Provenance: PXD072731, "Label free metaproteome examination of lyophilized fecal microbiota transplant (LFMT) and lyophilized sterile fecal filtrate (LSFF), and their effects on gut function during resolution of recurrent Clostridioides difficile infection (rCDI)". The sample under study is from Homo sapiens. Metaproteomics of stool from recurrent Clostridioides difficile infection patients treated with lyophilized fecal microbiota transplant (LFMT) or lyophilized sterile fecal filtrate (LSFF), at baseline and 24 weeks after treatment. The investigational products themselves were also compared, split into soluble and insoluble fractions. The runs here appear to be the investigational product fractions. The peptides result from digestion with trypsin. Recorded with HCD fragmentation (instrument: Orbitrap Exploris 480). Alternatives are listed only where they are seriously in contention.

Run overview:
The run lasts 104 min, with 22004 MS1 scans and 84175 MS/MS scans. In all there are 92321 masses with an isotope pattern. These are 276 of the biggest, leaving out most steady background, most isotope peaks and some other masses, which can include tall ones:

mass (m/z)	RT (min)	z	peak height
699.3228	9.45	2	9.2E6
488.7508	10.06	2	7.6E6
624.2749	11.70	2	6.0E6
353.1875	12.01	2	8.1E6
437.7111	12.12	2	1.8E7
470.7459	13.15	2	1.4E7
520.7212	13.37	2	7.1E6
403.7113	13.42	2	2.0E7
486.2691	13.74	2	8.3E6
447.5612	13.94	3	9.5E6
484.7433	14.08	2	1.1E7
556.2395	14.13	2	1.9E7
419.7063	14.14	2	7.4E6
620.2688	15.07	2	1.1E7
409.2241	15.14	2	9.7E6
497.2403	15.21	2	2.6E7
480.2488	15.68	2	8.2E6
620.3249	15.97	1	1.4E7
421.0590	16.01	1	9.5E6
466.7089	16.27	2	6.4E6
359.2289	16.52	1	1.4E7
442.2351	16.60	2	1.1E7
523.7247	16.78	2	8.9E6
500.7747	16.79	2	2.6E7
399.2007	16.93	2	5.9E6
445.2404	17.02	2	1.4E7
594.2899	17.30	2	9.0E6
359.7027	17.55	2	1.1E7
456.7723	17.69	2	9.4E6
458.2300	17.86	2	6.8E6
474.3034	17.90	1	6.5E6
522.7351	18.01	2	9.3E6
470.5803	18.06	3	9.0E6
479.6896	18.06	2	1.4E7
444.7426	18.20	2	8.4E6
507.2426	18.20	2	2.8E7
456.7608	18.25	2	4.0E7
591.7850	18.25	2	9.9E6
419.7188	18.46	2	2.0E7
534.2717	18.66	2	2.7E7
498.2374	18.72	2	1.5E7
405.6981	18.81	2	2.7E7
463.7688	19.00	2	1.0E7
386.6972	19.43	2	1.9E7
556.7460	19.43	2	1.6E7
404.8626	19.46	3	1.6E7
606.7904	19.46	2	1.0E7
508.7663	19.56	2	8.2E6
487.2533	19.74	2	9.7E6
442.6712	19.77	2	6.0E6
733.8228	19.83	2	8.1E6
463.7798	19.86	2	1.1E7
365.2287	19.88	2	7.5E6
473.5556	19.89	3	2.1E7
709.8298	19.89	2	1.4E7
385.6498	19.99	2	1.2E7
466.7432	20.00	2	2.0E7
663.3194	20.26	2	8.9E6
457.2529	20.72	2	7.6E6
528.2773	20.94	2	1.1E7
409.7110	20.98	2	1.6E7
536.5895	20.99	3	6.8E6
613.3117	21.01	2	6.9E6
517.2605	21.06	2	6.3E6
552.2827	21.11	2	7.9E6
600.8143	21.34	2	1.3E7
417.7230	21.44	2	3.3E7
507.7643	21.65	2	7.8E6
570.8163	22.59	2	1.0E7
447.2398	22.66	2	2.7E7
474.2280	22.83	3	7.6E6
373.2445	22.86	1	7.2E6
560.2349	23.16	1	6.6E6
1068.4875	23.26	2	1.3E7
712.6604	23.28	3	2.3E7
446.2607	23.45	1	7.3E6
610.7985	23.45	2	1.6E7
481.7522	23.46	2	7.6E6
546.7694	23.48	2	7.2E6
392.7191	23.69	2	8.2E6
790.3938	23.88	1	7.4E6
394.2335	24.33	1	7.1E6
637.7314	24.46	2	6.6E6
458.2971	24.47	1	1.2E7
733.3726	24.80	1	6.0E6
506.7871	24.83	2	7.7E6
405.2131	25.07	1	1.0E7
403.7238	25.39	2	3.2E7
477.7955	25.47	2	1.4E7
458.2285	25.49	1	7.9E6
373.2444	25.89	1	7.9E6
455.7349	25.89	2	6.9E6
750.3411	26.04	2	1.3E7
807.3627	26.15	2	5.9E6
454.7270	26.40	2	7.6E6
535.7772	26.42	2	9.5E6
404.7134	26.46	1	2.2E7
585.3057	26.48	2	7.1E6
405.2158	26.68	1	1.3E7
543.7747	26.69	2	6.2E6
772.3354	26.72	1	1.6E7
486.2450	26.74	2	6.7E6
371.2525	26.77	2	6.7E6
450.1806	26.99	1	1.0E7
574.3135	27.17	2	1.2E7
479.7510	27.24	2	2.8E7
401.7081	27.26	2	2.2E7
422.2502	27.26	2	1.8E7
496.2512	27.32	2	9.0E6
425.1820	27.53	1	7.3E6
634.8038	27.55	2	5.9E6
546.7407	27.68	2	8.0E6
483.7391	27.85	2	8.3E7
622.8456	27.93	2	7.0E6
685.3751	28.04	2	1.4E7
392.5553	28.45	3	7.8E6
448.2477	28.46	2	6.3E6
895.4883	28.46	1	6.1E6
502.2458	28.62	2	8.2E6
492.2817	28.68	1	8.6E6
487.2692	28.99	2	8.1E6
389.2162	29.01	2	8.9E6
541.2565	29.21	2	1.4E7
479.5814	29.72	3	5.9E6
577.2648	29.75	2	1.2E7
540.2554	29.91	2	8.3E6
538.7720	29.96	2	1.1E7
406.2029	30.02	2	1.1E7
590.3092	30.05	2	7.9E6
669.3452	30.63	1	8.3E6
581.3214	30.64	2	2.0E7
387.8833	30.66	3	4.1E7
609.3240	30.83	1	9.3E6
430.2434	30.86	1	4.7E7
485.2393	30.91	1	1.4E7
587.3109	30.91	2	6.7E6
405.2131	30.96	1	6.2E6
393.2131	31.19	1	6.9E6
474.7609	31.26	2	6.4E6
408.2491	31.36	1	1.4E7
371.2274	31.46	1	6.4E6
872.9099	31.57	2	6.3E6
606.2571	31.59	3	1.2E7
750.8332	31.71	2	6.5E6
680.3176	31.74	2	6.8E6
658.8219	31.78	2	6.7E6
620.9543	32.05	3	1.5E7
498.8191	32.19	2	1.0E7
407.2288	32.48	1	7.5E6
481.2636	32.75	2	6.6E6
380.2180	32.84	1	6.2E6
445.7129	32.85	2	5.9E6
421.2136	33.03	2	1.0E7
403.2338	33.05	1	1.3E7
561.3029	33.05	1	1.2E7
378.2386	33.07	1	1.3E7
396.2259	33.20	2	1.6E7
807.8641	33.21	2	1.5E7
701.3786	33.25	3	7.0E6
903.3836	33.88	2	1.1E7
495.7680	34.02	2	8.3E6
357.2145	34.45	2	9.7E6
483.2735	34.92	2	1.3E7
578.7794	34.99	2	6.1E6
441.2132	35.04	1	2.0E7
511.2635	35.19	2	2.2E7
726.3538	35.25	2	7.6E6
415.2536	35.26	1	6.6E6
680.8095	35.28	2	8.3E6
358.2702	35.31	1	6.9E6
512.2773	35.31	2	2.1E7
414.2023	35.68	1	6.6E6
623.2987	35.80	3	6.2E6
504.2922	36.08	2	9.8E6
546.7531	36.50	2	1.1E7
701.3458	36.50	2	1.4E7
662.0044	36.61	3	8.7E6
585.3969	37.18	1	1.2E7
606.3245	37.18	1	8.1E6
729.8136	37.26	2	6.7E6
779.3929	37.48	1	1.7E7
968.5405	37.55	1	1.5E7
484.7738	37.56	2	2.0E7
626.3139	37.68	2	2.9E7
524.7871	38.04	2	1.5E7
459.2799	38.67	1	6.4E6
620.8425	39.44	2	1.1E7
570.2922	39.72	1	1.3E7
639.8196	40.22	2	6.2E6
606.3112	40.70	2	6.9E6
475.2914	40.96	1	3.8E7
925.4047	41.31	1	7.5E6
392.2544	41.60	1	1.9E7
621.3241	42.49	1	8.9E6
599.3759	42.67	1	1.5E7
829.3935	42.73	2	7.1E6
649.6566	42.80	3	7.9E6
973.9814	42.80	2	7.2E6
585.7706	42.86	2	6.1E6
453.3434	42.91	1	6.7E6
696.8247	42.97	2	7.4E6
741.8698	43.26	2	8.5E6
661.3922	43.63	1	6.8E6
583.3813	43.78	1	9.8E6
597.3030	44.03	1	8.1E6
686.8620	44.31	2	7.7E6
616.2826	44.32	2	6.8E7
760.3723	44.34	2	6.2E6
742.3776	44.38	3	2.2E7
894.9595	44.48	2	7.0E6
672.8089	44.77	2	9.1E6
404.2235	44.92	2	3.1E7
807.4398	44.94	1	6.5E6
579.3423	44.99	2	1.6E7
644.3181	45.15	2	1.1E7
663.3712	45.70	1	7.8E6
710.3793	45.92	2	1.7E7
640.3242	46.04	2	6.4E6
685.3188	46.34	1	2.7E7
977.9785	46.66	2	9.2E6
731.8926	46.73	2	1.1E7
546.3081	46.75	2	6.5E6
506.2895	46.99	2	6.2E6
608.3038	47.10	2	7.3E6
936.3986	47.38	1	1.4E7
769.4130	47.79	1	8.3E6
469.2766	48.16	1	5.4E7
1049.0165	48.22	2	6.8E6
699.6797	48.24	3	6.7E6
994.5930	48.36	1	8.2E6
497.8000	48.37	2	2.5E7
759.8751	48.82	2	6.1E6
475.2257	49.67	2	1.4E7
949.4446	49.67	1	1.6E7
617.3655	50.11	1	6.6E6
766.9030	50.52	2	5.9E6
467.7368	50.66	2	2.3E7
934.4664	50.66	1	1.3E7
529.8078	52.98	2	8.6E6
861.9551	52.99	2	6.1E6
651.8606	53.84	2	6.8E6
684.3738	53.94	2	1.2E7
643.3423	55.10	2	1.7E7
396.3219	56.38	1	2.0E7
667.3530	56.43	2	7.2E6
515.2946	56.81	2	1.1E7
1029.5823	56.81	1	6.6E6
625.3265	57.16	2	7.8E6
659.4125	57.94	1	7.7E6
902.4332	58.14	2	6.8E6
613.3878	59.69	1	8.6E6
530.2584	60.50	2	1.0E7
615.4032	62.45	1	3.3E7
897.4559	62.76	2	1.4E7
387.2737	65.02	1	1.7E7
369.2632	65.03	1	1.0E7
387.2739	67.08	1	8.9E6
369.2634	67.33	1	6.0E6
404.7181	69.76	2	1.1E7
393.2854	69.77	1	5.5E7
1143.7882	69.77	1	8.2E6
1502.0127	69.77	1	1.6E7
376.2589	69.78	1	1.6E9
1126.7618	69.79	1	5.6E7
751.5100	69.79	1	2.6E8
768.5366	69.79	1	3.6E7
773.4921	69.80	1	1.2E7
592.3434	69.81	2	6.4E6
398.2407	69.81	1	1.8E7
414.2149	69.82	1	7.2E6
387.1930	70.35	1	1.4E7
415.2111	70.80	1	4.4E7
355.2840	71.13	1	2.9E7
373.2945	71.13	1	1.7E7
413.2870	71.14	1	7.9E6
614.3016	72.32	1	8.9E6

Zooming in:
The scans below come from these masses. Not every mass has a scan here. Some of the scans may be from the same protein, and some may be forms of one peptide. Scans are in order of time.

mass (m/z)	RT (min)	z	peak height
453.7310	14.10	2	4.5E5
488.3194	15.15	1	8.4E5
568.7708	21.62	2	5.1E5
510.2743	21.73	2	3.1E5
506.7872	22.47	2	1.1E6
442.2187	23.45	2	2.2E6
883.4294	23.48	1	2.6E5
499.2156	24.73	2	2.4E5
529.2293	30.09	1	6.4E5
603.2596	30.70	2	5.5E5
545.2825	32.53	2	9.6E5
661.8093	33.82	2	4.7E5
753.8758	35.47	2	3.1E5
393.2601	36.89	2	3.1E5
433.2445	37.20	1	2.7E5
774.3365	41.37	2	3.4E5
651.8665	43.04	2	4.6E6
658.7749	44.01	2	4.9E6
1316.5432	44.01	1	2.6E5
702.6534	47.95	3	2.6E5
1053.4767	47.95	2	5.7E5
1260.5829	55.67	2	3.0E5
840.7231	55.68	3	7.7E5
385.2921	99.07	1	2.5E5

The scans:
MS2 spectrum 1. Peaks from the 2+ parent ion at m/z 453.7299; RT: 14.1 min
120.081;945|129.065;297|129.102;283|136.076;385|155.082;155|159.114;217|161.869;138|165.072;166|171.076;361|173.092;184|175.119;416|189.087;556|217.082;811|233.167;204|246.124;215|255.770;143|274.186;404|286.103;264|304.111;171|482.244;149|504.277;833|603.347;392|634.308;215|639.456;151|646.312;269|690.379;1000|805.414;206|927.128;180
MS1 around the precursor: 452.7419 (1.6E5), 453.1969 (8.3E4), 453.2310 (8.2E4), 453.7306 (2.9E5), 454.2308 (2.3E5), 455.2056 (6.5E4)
Likeliest peptide: TDSVTEVR (prob. 99%)
Ions assigned:
175.119: y1
274.186: y2
504.277: y4
603.347: y5
690.379: y6
805.414: y7
217.082: b2
304.111: b3
286.103: b3-18
189.087: a2

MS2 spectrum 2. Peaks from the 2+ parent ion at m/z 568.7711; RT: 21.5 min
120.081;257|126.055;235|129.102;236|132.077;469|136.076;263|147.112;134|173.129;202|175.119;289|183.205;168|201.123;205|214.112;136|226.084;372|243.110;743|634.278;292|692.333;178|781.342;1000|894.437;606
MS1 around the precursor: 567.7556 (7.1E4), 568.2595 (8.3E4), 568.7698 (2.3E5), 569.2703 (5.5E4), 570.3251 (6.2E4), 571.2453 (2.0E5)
Likeliest peptide: NQIFSENER (prob. 99%)
Ions assigned:
175.119: y1
634.278: y5
781.342: y6
894.437: y7
243.110: b2
226.084: b2-17
120.081: immonium F

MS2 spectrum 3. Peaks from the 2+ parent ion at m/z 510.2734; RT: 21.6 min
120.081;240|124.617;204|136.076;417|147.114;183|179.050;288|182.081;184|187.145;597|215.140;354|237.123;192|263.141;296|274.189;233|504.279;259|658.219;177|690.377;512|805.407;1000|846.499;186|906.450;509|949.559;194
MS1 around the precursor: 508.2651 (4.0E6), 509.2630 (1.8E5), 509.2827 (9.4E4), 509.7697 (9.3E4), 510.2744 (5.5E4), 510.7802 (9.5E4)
Against scan 1, this peptide measures about 113.09 Da heavier. The peaks in common include that scan's y2, y4, y6 and y7.
Likeliest peptide: LTDSVTEVR (prob. 99%)
Ions assigned:
274.189: y2
504.279: y4
690.377: y6
805.407: y7
906.450: y8
215.140: b2
187.145: a2

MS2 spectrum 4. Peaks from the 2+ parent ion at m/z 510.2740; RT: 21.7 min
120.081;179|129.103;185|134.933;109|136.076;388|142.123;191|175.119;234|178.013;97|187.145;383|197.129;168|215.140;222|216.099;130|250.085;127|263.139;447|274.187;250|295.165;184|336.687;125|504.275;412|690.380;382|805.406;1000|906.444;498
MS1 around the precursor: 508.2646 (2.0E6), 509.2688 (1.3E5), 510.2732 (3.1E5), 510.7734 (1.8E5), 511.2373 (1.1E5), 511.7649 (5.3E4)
The same precursor as scan 3 and at about the same time. The peaks in common include scan 3's b2, y2, y4, y6 and y7.
Likeliest peptide: LTDSVTEVR (prob. 99%)
Ions assigned:
175.119: y1
274.187: y2
504.275: y4
690.380: y6
805.406: y7
215.140: b2
336.687: y6-18^2+
197.129: b2-18
187.145: a2

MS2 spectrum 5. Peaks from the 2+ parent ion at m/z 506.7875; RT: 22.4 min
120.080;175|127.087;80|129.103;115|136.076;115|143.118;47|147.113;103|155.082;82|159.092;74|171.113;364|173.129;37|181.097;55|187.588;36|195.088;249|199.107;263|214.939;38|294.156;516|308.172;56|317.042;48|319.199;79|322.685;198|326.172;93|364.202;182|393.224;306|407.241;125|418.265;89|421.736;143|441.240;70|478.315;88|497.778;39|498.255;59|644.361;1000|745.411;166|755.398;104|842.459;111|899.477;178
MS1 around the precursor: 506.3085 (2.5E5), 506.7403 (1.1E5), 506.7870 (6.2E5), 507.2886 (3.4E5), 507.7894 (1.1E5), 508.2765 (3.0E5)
Likeliest peptide: LGPTPEVATK (prob. 99%)
Ions assigned:
147.113: y1
319.199: y3
418.265: y4
644.361: y6
322.685: y6^2+
745.411: y7
842.459: y8
421.736: y8^2+
899.477: y9
171.113: b2
129.103: y1-18
364.202: y7-18^2+
441.240: y9-18^2+
143.118: a2
497.778: precursor-18^2+
127.087: int. GP-28
155.082: int. GP
181.097: int. PT-18
199.107: int. PT
326.172: int. PEV
498.255: int. PEVAT

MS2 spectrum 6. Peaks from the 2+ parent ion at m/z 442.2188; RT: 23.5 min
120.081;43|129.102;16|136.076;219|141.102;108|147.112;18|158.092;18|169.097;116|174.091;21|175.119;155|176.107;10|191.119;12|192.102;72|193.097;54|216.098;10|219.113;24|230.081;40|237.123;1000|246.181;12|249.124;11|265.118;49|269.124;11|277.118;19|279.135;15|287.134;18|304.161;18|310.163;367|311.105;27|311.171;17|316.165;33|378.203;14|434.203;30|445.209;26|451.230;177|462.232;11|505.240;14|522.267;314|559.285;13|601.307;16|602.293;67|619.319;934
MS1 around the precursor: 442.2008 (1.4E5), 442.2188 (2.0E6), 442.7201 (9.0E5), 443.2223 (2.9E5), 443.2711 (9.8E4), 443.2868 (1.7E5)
Likeliest peptide: TYPAFER (prob. 99%)
Ions assigned:
175.119: y1
304.161: y2
451.230: y3
522.267: y4
619.319: y5
310.163: y5^2+
265.118: b2
158.092: y1-17
287.134: y2-17
434.203: y3-17
505.240: y4-17
601.307: y5-18
602.293: y5-17
237.123: a2
141.102: int. PA-28
169.097: int. PA
191.119: int. AF-28
219.113: int. AF
249.124: int. FE-28
277.118: int. FE
316.165: int. PAF
445.209: int. PAFE
120.081: immonium F
136.076: immonium Y

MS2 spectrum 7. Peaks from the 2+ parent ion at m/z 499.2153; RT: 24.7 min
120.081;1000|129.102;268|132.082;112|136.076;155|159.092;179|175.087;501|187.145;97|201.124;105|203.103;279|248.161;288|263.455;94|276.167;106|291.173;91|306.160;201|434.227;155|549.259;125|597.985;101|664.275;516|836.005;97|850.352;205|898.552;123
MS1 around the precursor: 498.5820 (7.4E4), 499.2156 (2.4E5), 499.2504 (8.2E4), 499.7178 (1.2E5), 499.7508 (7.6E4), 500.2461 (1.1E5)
Likeliest peptide: FWDDGETK (prob. 99%)
Ions assigned:
248.161: y2
434.227: y4
549.259: y5
664.275: y6
850.352: y7
129.102: y1-18
306.160: a2
120.081: immonium F
159.092: immonium W

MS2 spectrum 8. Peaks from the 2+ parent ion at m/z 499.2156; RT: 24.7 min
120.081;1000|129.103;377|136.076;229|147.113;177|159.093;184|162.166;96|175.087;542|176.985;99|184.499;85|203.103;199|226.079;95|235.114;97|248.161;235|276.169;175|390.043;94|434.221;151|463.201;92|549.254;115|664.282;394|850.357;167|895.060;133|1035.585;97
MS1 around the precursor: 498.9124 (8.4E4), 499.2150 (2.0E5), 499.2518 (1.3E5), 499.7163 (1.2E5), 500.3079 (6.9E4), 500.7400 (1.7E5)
The same precursor as scan 7 and at about the same time. Recurring here: scan 7's y2, y4, y5, y6 and y7.
Likeliest peptide: FWDDGETK (prob. 99%)
Ions assigned:
147.113: y1
248.161: y2
434.221: y4
549.254: y5
664.282: y6
850.357: y7
129.103: y1-18
120.081: immonium F
159.093: immonium W

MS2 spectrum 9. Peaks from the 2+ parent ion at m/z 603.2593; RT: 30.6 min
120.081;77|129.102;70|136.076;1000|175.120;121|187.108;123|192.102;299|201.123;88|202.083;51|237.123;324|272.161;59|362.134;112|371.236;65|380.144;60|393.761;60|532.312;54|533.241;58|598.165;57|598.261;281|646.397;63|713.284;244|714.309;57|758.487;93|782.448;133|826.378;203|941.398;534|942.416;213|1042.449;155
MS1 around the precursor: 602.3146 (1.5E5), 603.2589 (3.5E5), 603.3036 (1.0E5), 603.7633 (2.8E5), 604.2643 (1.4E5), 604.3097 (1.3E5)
Likeliest peptide: YTDIDYMER (prob. 99%)
Ions assigned:
175.120: y1
598.261: y4
713.284: y5
826.378: y6
941.398: y7
1042.449: y8
380.144: b3
362.134: b3-18
237.123: a2
136.076: immonium Y

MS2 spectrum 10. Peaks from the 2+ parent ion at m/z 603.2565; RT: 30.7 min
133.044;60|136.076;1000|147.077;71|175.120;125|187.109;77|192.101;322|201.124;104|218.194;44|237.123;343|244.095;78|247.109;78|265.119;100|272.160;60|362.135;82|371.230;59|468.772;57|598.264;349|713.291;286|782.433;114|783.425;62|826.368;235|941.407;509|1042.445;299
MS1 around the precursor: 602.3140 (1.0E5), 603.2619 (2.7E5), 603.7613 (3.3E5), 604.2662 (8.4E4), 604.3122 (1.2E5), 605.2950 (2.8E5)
Same precursor as scan 9 and at about the same time. Recurring here: scan 9's y1, y4, y5, y6, y7 and y8.
Likeliest peptide: YTDIDYMER (prob. 90%)
Ions assigned:
175.120: y1
598.264: y4
713.291: y5
826.368: y6
941.407: y7
1042.445: y8
265.119: b2
247.109: b2-18
362.135: b3-18
237.123: a2
136.076: immonium Y

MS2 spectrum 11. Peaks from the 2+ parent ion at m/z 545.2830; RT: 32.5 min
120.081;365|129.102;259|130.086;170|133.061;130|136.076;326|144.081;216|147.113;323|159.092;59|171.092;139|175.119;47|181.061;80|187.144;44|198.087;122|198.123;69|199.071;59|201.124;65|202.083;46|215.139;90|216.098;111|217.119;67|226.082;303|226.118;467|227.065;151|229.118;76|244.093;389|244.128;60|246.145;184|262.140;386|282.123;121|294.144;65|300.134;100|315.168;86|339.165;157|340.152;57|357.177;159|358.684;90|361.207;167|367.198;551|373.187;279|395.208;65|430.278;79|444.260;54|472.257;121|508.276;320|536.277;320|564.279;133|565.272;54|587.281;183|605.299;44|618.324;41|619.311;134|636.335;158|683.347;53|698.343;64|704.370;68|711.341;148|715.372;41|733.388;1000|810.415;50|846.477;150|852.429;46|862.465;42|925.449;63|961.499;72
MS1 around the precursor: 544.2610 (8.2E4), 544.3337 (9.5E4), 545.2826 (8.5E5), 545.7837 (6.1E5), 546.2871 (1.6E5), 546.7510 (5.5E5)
Likeliest peptide: QDLPQFVDK (prob. 99%)
Ions assigned:
147.113: y1
262.140: y2
361.207: y3
508.276: y4
636.335: y5
733.388: y6
367.198: y6^2+
846.477: y7
961.499: y8
244.093: b2
357.177: b3
129.102: y1-18
130.086: y1-17
244.128: y2-18
618.324: y5-18
619.311: y5-17
715.372: y6-18
358.684: y6-17^2+
226.082: b2-18
227.065: b2-17
339.165: b3-18
340.152: b3-17
564.279: b5-18
711.341: b6-18
810.415: b7-18
925.449: b8-18
216.098: a2
536.277: precursor-18^2+
198.123: int. PQ-28
201.124: int. DL-28
226.118: int. PQ
229.118: int. DL
373.187: int. PQF
472.257: int. PQFV
587.281: int. PQFVD
120.081: immonium F

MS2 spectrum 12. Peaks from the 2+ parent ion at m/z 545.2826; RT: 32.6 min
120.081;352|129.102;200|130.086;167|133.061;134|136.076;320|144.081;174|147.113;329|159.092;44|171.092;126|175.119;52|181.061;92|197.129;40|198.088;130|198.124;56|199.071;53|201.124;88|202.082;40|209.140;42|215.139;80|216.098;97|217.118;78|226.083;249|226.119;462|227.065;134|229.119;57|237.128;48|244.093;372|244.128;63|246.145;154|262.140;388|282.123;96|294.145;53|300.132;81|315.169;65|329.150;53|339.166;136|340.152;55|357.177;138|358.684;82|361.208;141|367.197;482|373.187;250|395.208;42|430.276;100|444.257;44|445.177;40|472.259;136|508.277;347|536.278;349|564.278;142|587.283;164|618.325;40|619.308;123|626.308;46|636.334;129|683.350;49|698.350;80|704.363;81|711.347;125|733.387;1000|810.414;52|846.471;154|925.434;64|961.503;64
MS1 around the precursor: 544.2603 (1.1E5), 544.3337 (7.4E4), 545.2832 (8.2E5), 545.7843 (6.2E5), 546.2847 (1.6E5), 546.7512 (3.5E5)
Same precursor as scan 11 and at about the same time. Shared peaks include scan 11's y2, y3, y4, y5, y6, y6^2+, y7 and y8.
Likeliest peptide: QDLPQFVDK (prob. 99%)
Ions assigned:
147.113: y1
262.140: y2
361.208: y3
508.277: y4
636.334: y5
733.387: y6
367.197: y6^2+
846.471: y7
961.503: y8
244.093: b2
357.177: b3
129.102: y1-18
130.086: y1-17
244.128: y2-18
618.325: y5-18
619.308: y5-17
358.684: y6-17^2+
226.083: b2-18
227.065: b2-17
339.166: b3-18
340.152: b3-17
564.278: b5-18
711.347: b6-18
810.414: b7-18
925.434: b8-18
216.098: a2
536.278: precursor-18^2+
198.124: int. PQ-28
201.124: int. DL-28
226.119: int. PQ
229.119: int. DL
373.187: int. PQF
472.259: int. PQFV
587.283: int. PQFVD
120.081: immonium F

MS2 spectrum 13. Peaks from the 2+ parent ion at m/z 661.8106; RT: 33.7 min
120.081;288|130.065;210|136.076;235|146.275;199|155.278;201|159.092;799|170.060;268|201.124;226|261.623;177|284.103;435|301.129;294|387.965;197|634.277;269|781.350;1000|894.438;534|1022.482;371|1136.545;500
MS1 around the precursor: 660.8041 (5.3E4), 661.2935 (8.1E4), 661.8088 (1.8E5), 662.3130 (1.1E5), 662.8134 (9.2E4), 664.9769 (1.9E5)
Relative to scan 2, the neutral mass is about 186.08 Da heavier. The peaks in common include scan 2's y5, y6 and y7.
Likeliest peptide: WNQIFSENER (prob. 99%)
Ions assigned:
634.277: y5
781.350: y6
894.438: y7
1022.482: y8
1136.545: y9
301.129: b2
284.103: b2-17
120.081: immonium F
159.092: immonium W

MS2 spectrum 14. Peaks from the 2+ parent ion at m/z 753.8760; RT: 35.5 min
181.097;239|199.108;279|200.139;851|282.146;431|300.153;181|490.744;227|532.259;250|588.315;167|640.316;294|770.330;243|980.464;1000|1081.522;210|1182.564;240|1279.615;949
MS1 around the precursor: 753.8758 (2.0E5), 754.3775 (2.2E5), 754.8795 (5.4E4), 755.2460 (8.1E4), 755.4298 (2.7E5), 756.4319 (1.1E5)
Likeliest peptide: NIPTTPISTYEDR (prob. 90%)
Ions assigned:
770.330: y6
980.464: y8
490.744: y8^2+
1081.522: y9
1182.564: y10
1279.615: y11
640.316: y11^2+
532.259: y9-18^2+
200.139: a2
181.097: int. PT-18
199.108: int. PT
282.146: int. PTT-18
300.153: int. PTT

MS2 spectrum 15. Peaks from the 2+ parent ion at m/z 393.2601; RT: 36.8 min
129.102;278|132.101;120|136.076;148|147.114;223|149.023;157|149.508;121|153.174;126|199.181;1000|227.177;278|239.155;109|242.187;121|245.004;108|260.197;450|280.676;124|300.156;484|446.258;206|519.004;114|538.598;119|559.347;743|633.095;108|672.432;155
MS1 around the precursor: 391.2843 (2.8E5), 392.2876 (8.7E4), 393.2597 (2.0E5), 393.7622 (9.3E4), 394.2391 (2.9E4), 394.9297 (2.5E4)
Likeliest peptide: LLIADLK (prob. 99%)
Ions assigned:
147.114: y1
260.197: y2
446.258: y4
559.347: y5
672.432: y6
227.177: b2
129.102: y1-18
242.187: y2-18
199.181: a2
300.156: int. IAD

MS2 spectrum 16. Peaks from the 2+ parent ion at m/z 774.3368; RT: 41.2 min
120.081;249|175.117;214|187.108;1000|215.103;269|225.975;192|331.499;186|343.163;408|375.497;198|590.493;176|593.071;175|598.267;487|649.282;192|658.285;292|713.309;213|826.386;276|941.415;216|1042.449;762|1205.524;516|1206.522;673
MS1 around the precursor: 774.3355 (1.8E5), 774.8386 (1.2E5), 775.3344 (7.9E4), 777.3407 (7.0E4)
Relative to scan 9, this peptide measures about 342.15 Da heavier. Shared peaks include that scan's y1, y4, y6, y7 and y8.
Likeliest peptide: DVQYTDIDYMER (prob. 99%)
Ions assigned:
175.117: y1
598.267: y4
826.386: y6
941.415: y7
1042.449: y8
1205.524: y9
215.103: b2
343.163: b3
658.285: y10-18^2+
187.108: a2
1206.522: y9 13C

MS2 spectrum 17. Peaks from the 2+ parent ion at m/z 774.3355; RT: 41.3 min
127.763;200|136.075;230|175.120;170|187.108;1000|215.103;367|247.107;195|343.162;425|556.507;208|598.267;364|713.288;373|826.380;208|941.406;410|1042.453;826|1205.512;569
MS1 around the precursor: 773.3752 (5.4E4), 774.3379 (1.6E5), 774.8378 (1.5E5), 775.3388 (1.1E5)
The same precursor as scan 16 and at about the same time. Recurring here: that scan's b2, b3, y1, y4, y6, y7, y8 and y9.
Likeliest peptide: DVQYTDIDYMER (prob. 99%)
Ions assigned:
175.120: y1
598.267: y4
713.288: y5
826.380: y6
941.406: y7
1042.453: y8
1205.512: y9
215.103: b2
343.162: b3
187.108: a2
136.075: immonium Y

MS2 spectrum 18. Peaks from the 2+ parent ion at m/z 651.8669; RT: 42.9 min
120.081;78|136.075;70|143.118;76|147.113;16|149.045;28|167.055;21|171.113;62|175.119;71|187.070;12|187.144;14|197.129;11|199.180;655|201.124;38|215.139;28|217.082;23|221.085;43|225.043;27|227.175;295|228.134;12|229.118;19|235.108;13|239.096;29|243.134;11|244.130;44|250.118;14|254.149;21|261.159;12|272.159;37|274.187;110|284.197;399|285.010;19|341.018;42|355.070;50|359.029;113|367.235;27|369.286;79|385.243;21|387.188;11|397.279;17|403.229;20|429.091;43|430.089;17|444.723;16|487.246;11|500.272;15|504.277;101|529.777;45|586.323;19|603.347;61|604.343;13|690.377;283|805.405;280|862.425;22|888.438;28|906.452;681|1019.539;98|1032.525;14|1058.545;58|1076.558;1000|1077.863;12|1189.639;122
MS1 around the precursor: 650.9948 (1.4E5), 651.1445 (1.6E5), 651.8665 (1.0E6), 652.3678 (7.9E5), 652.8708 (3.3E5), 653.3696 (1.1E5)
Compared with scan 4, this peptide measures about 283.19 Da heavier. Shared peaks include scan 4's y1, y2, y4, y6 and y7.
Likeliest peptide: ILGLTDSVTEVR (prob. 99%)
Ions assigned:
175.119: y1
274.187: y2
403.229: y3
504.277: y4
603.347: y5
690.377: y6
805.405: y7
906.452: y8
1019.539: y9
1076.558: y10
1189.639: y11
227.175: b2
284.197: b3
397.279: b4
487.246: y4-17
586.323: y5-17
888.438: y8-18
444.723: y8-18^2+
1058.545: y10-18
529.777: y10-18^2+
199.180: a2
369.286: a4
143.118: int. LG-28
171.113: int. LG
187.144: int. LT-28
197.129: int. LT-18
201.124: int. VT
215.139: int. LT
217.082: int. TD
229.118: int. EV
254.149: int. GLT-18
272.159: int. GLT
385.243: int. LGLT
387.188: int. GLTD

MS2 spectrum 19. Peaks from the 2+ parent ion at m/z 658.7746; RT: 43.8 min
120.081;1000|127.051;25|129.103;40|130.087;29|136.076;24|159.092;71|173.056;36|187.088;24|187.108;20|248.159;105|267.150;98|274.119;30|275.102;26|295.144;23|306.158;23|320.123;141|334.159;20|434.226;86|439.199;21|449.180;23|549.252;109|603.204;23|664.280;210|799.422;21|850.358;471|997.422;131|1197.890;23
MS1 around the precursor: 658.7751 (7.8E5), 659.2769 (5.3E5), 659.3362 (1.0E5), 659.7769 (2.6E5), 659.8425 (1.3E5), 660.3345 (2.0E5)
Against scan 8, this peptide measures about 319.12 Da heavier. The peaks in common include scan 8's y2, y4, y5, y6 and y7.
Likeliest peptide: GDFFWDDGETK (prob. 99%)
Ions assigned:
248.159: y2
434.226: y4
549.252: y5
664.280: y6
850.358: y7
997.422: y8
173.056: b2
320.123: b3
129.103: y1-18
130.087: y1-17
449.180: b4-18
267.150: int. FF-28
295.144: int. FF
120.081: immonium F
159.092: immonium W

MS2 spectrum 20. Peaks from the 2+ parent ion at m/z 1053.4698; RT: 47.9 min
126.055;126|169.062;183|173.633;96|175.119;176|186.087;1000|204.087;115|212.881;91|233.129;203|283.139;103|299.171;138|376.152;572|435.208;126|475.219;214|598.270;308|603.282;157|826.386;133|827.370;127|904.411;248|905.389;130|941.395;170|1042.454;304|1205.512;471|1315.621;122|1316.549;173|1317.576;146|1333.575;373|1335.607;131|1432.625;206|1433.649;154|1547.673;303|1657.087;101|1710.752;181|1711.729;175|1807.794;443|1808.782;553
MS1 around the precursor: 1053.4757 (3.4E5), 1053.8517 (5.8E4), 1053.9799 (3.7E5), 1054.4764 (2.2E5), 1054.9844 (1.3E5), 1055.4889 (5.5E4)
Compared with scan 16, this peptide measures about 558.27 Da heavier. Recurring here: that scan's y1, y4, y6, y7, y8 and y9.
Likeliest peptide: ANIPYDVQYTDIDYMER (prob. 90%)
Ions assigned:
175.119: y1
435.208: y3
598.270: y4
826.386: y6
941.395: y7
1042.454: y8
1205.512: y9
1333.575: y10
1432.625: y11
1547.673: y12
1710.752: y13
1807.794: y14
904.411: y14^2+
186.087: b2
299.171: b3
1316.549: y10-17
169.062: b2-17
376.152: int. PYD
475.219: int. PYDV
603.282: int. PYDVQ
1808.782: y14 13C

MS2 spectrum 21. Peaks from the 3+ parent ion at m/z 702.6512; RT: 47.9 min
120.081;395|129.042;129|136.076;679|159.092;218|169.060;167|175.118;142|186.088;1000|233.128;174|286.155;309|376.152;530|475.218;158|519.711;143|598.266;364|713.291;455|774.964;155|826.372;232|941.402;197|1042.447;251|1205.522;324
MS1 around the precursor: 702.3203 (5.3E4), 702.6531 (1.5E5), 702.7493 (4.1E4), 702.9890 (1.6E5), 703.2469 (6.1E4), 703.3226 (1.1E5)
The same neutral mass as scan 20, at another charge and at about the same time. Shared peaks include scan 20's b2, y1, y4, y6, y7, y8 and y9.
Likeliest peptide: ANIPYDVQYTDIDYMER (prob. 99%)
Ions assigned:
175.118: y1
598.266: y4
713.291: y5
826.372: y6
941.402: y7
1042.447: y8
1205.522: y9
186.088: b2
286.155: y2-18
169.060: b2-17
376.152: int. PYD
475.218: int. PYDV
136.076: immonium Y

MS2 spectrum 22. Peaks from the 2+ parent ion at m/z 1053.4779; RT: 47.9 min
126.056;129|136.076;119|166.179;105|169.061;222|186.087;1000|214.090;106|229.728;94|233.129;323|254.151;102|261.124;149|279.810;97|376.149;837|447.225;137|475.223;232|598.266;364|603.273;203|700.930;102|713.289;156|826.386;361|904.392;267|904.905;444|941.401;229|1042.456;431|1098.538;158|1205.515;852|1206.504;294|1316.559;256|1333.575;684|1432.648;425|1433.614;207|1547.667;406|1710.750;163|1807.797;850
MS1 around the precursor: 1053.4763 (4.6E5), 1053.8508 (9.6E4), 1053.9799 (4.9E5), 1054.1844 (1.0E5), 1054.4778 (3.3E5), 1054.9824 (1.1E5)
The same neutral mass as scan 21, in a different charge state and at about the same time. The peaks in common include scan 21's b2, y4, y5, y6, y7, y8 and y9.
Likeliest peptide: ANIPYDVQYTDIDYMER (prob. 99%)
Ions assigned:
598.266: y4
713.289: y5
826.386: y6
941.401: y7
1042.456: y8
1205.515: y9
1333.575: y10
1432.648: y11
1547.667: y12
1710.750: y13
1807.797: y14
904.392: y14^2+
186.087: b2
1316.559: y10-17
169.061: b2-17
233.129: int. PY-28
261.124: int. PY
376.149: int. PYD
475.223: int. PYDV
603.273: int. PYDVQ
136.076: immonium Y

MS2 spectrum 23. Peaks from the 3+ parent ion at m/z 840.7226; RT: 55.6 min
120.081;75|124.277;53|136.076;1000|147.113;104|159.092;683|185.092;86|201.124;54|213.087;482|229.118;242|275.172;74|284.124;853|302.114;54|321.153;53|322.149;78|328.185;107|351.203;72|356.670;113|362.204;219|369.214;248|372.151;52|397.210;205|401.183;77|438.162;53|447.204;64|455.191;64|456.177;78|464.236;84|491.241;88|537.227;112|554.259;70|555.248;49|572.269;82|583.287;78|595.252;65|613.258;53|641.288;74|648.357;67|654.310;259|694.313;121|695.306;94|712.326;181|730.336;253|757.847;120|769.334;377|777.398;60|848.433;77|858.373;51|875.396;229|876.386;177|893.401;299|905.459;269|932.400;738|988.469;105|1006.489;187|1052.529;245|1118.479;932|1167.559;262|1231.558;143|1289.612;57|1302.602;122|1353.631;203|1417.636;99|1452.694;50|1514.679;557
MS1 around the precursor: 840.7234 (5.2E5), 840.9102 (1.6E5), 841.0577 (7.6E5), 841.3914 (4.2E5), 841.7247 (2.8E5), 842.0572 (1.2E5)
Likeliest peptide: QGADTVSAYIPDAIWYDYESGAK (prob. 99%)
Ions assigned:
147.113: y1
275.172: y3
362.204: y4
491.241: y5
654.310: y6
769.334: y7
932.400: y8
1118.479: y9
1231.558: y10
1302.602: y11
1417.636: y12
1514.679: y13
757.847: y13^2+
372.151: b4
572.269: b6
730.336: b8
893.401: b9
1006.489: b10
1289.612: b13
201.124: y2-17
455.191: b5-18
456.177: b5-17
554.259: b6-18
555.248: b6-17
641.288: b7-18
712.326: b8-18
875.396: b9-18
876.386: b9-17
988.469: b10-18
185.092: int. PD-28
213.087: int. PD
284.124: int. PDA
397.210: int. IPDA
583.287: int. PDAIW
136.076: immonium Y
159.092: immonium W

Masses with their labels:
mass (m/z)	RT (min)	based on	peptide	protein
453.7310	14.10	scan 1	TDSVTEVR	SI
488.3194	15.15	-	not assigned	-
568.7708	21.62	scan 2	NQIFSENER	SI
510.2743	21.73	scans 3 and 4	LTDSVTEVR	SI
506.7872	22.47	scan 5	LGPTPEVATK	SI
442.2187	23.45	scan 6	TYPAFER	SI
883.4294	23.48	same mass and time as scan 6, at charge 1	TYPAFER	SI
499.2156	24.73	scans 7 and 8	FWDDGETK	SI
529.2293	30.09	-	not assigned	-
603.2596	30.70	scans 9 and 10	YTDIDYMER	SI
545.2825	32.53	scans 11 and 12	QDLPQFVDK	SI
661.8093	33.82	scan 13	WNQIFSENER	SI
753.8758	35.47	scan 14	NIPTTPISTYEDR	SI
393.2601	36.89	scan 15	LLIADLK	SI
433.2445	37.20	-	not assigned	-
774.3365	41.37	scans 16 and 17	DVQYTDIDYMER	SI
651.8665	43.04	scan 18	ILGLTDSVTEVR	SI
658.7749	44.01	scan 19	GDFFWDDGETK	SI
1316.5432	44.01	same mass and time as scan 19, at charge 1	GDFFWDDGETK	SI
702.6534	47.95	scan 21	ANIPYDVQYTDIDYMER	SI
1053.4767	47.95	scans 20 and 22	ANIPYDVQYTDIDYMER	SI
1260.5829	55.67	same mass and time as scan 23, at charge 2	QGADTVSAYIPDAIWYDYESGAK	SI
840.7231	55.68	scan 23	QGADTVSAYIPDAIWYDYESGAK	SI
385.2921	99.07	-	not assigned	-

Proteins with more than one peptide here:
- Scans 1, 2, 3, 4, 5, 6, 7, 8, 9, 10, 11, 12, 13, 14, 15, 16, 17, 18, 19, 20, 21, 22 and 23: 16 peptides of Sucrase-isomaltase, intestinal (SI, P14410). These scans cover residues 748-770, 828-838, 880-891, 914-920, 931-940, 1049-1061, 1198-1207, 1249-1265, 1276-1284 and 1307-1313 of its 1827 residues.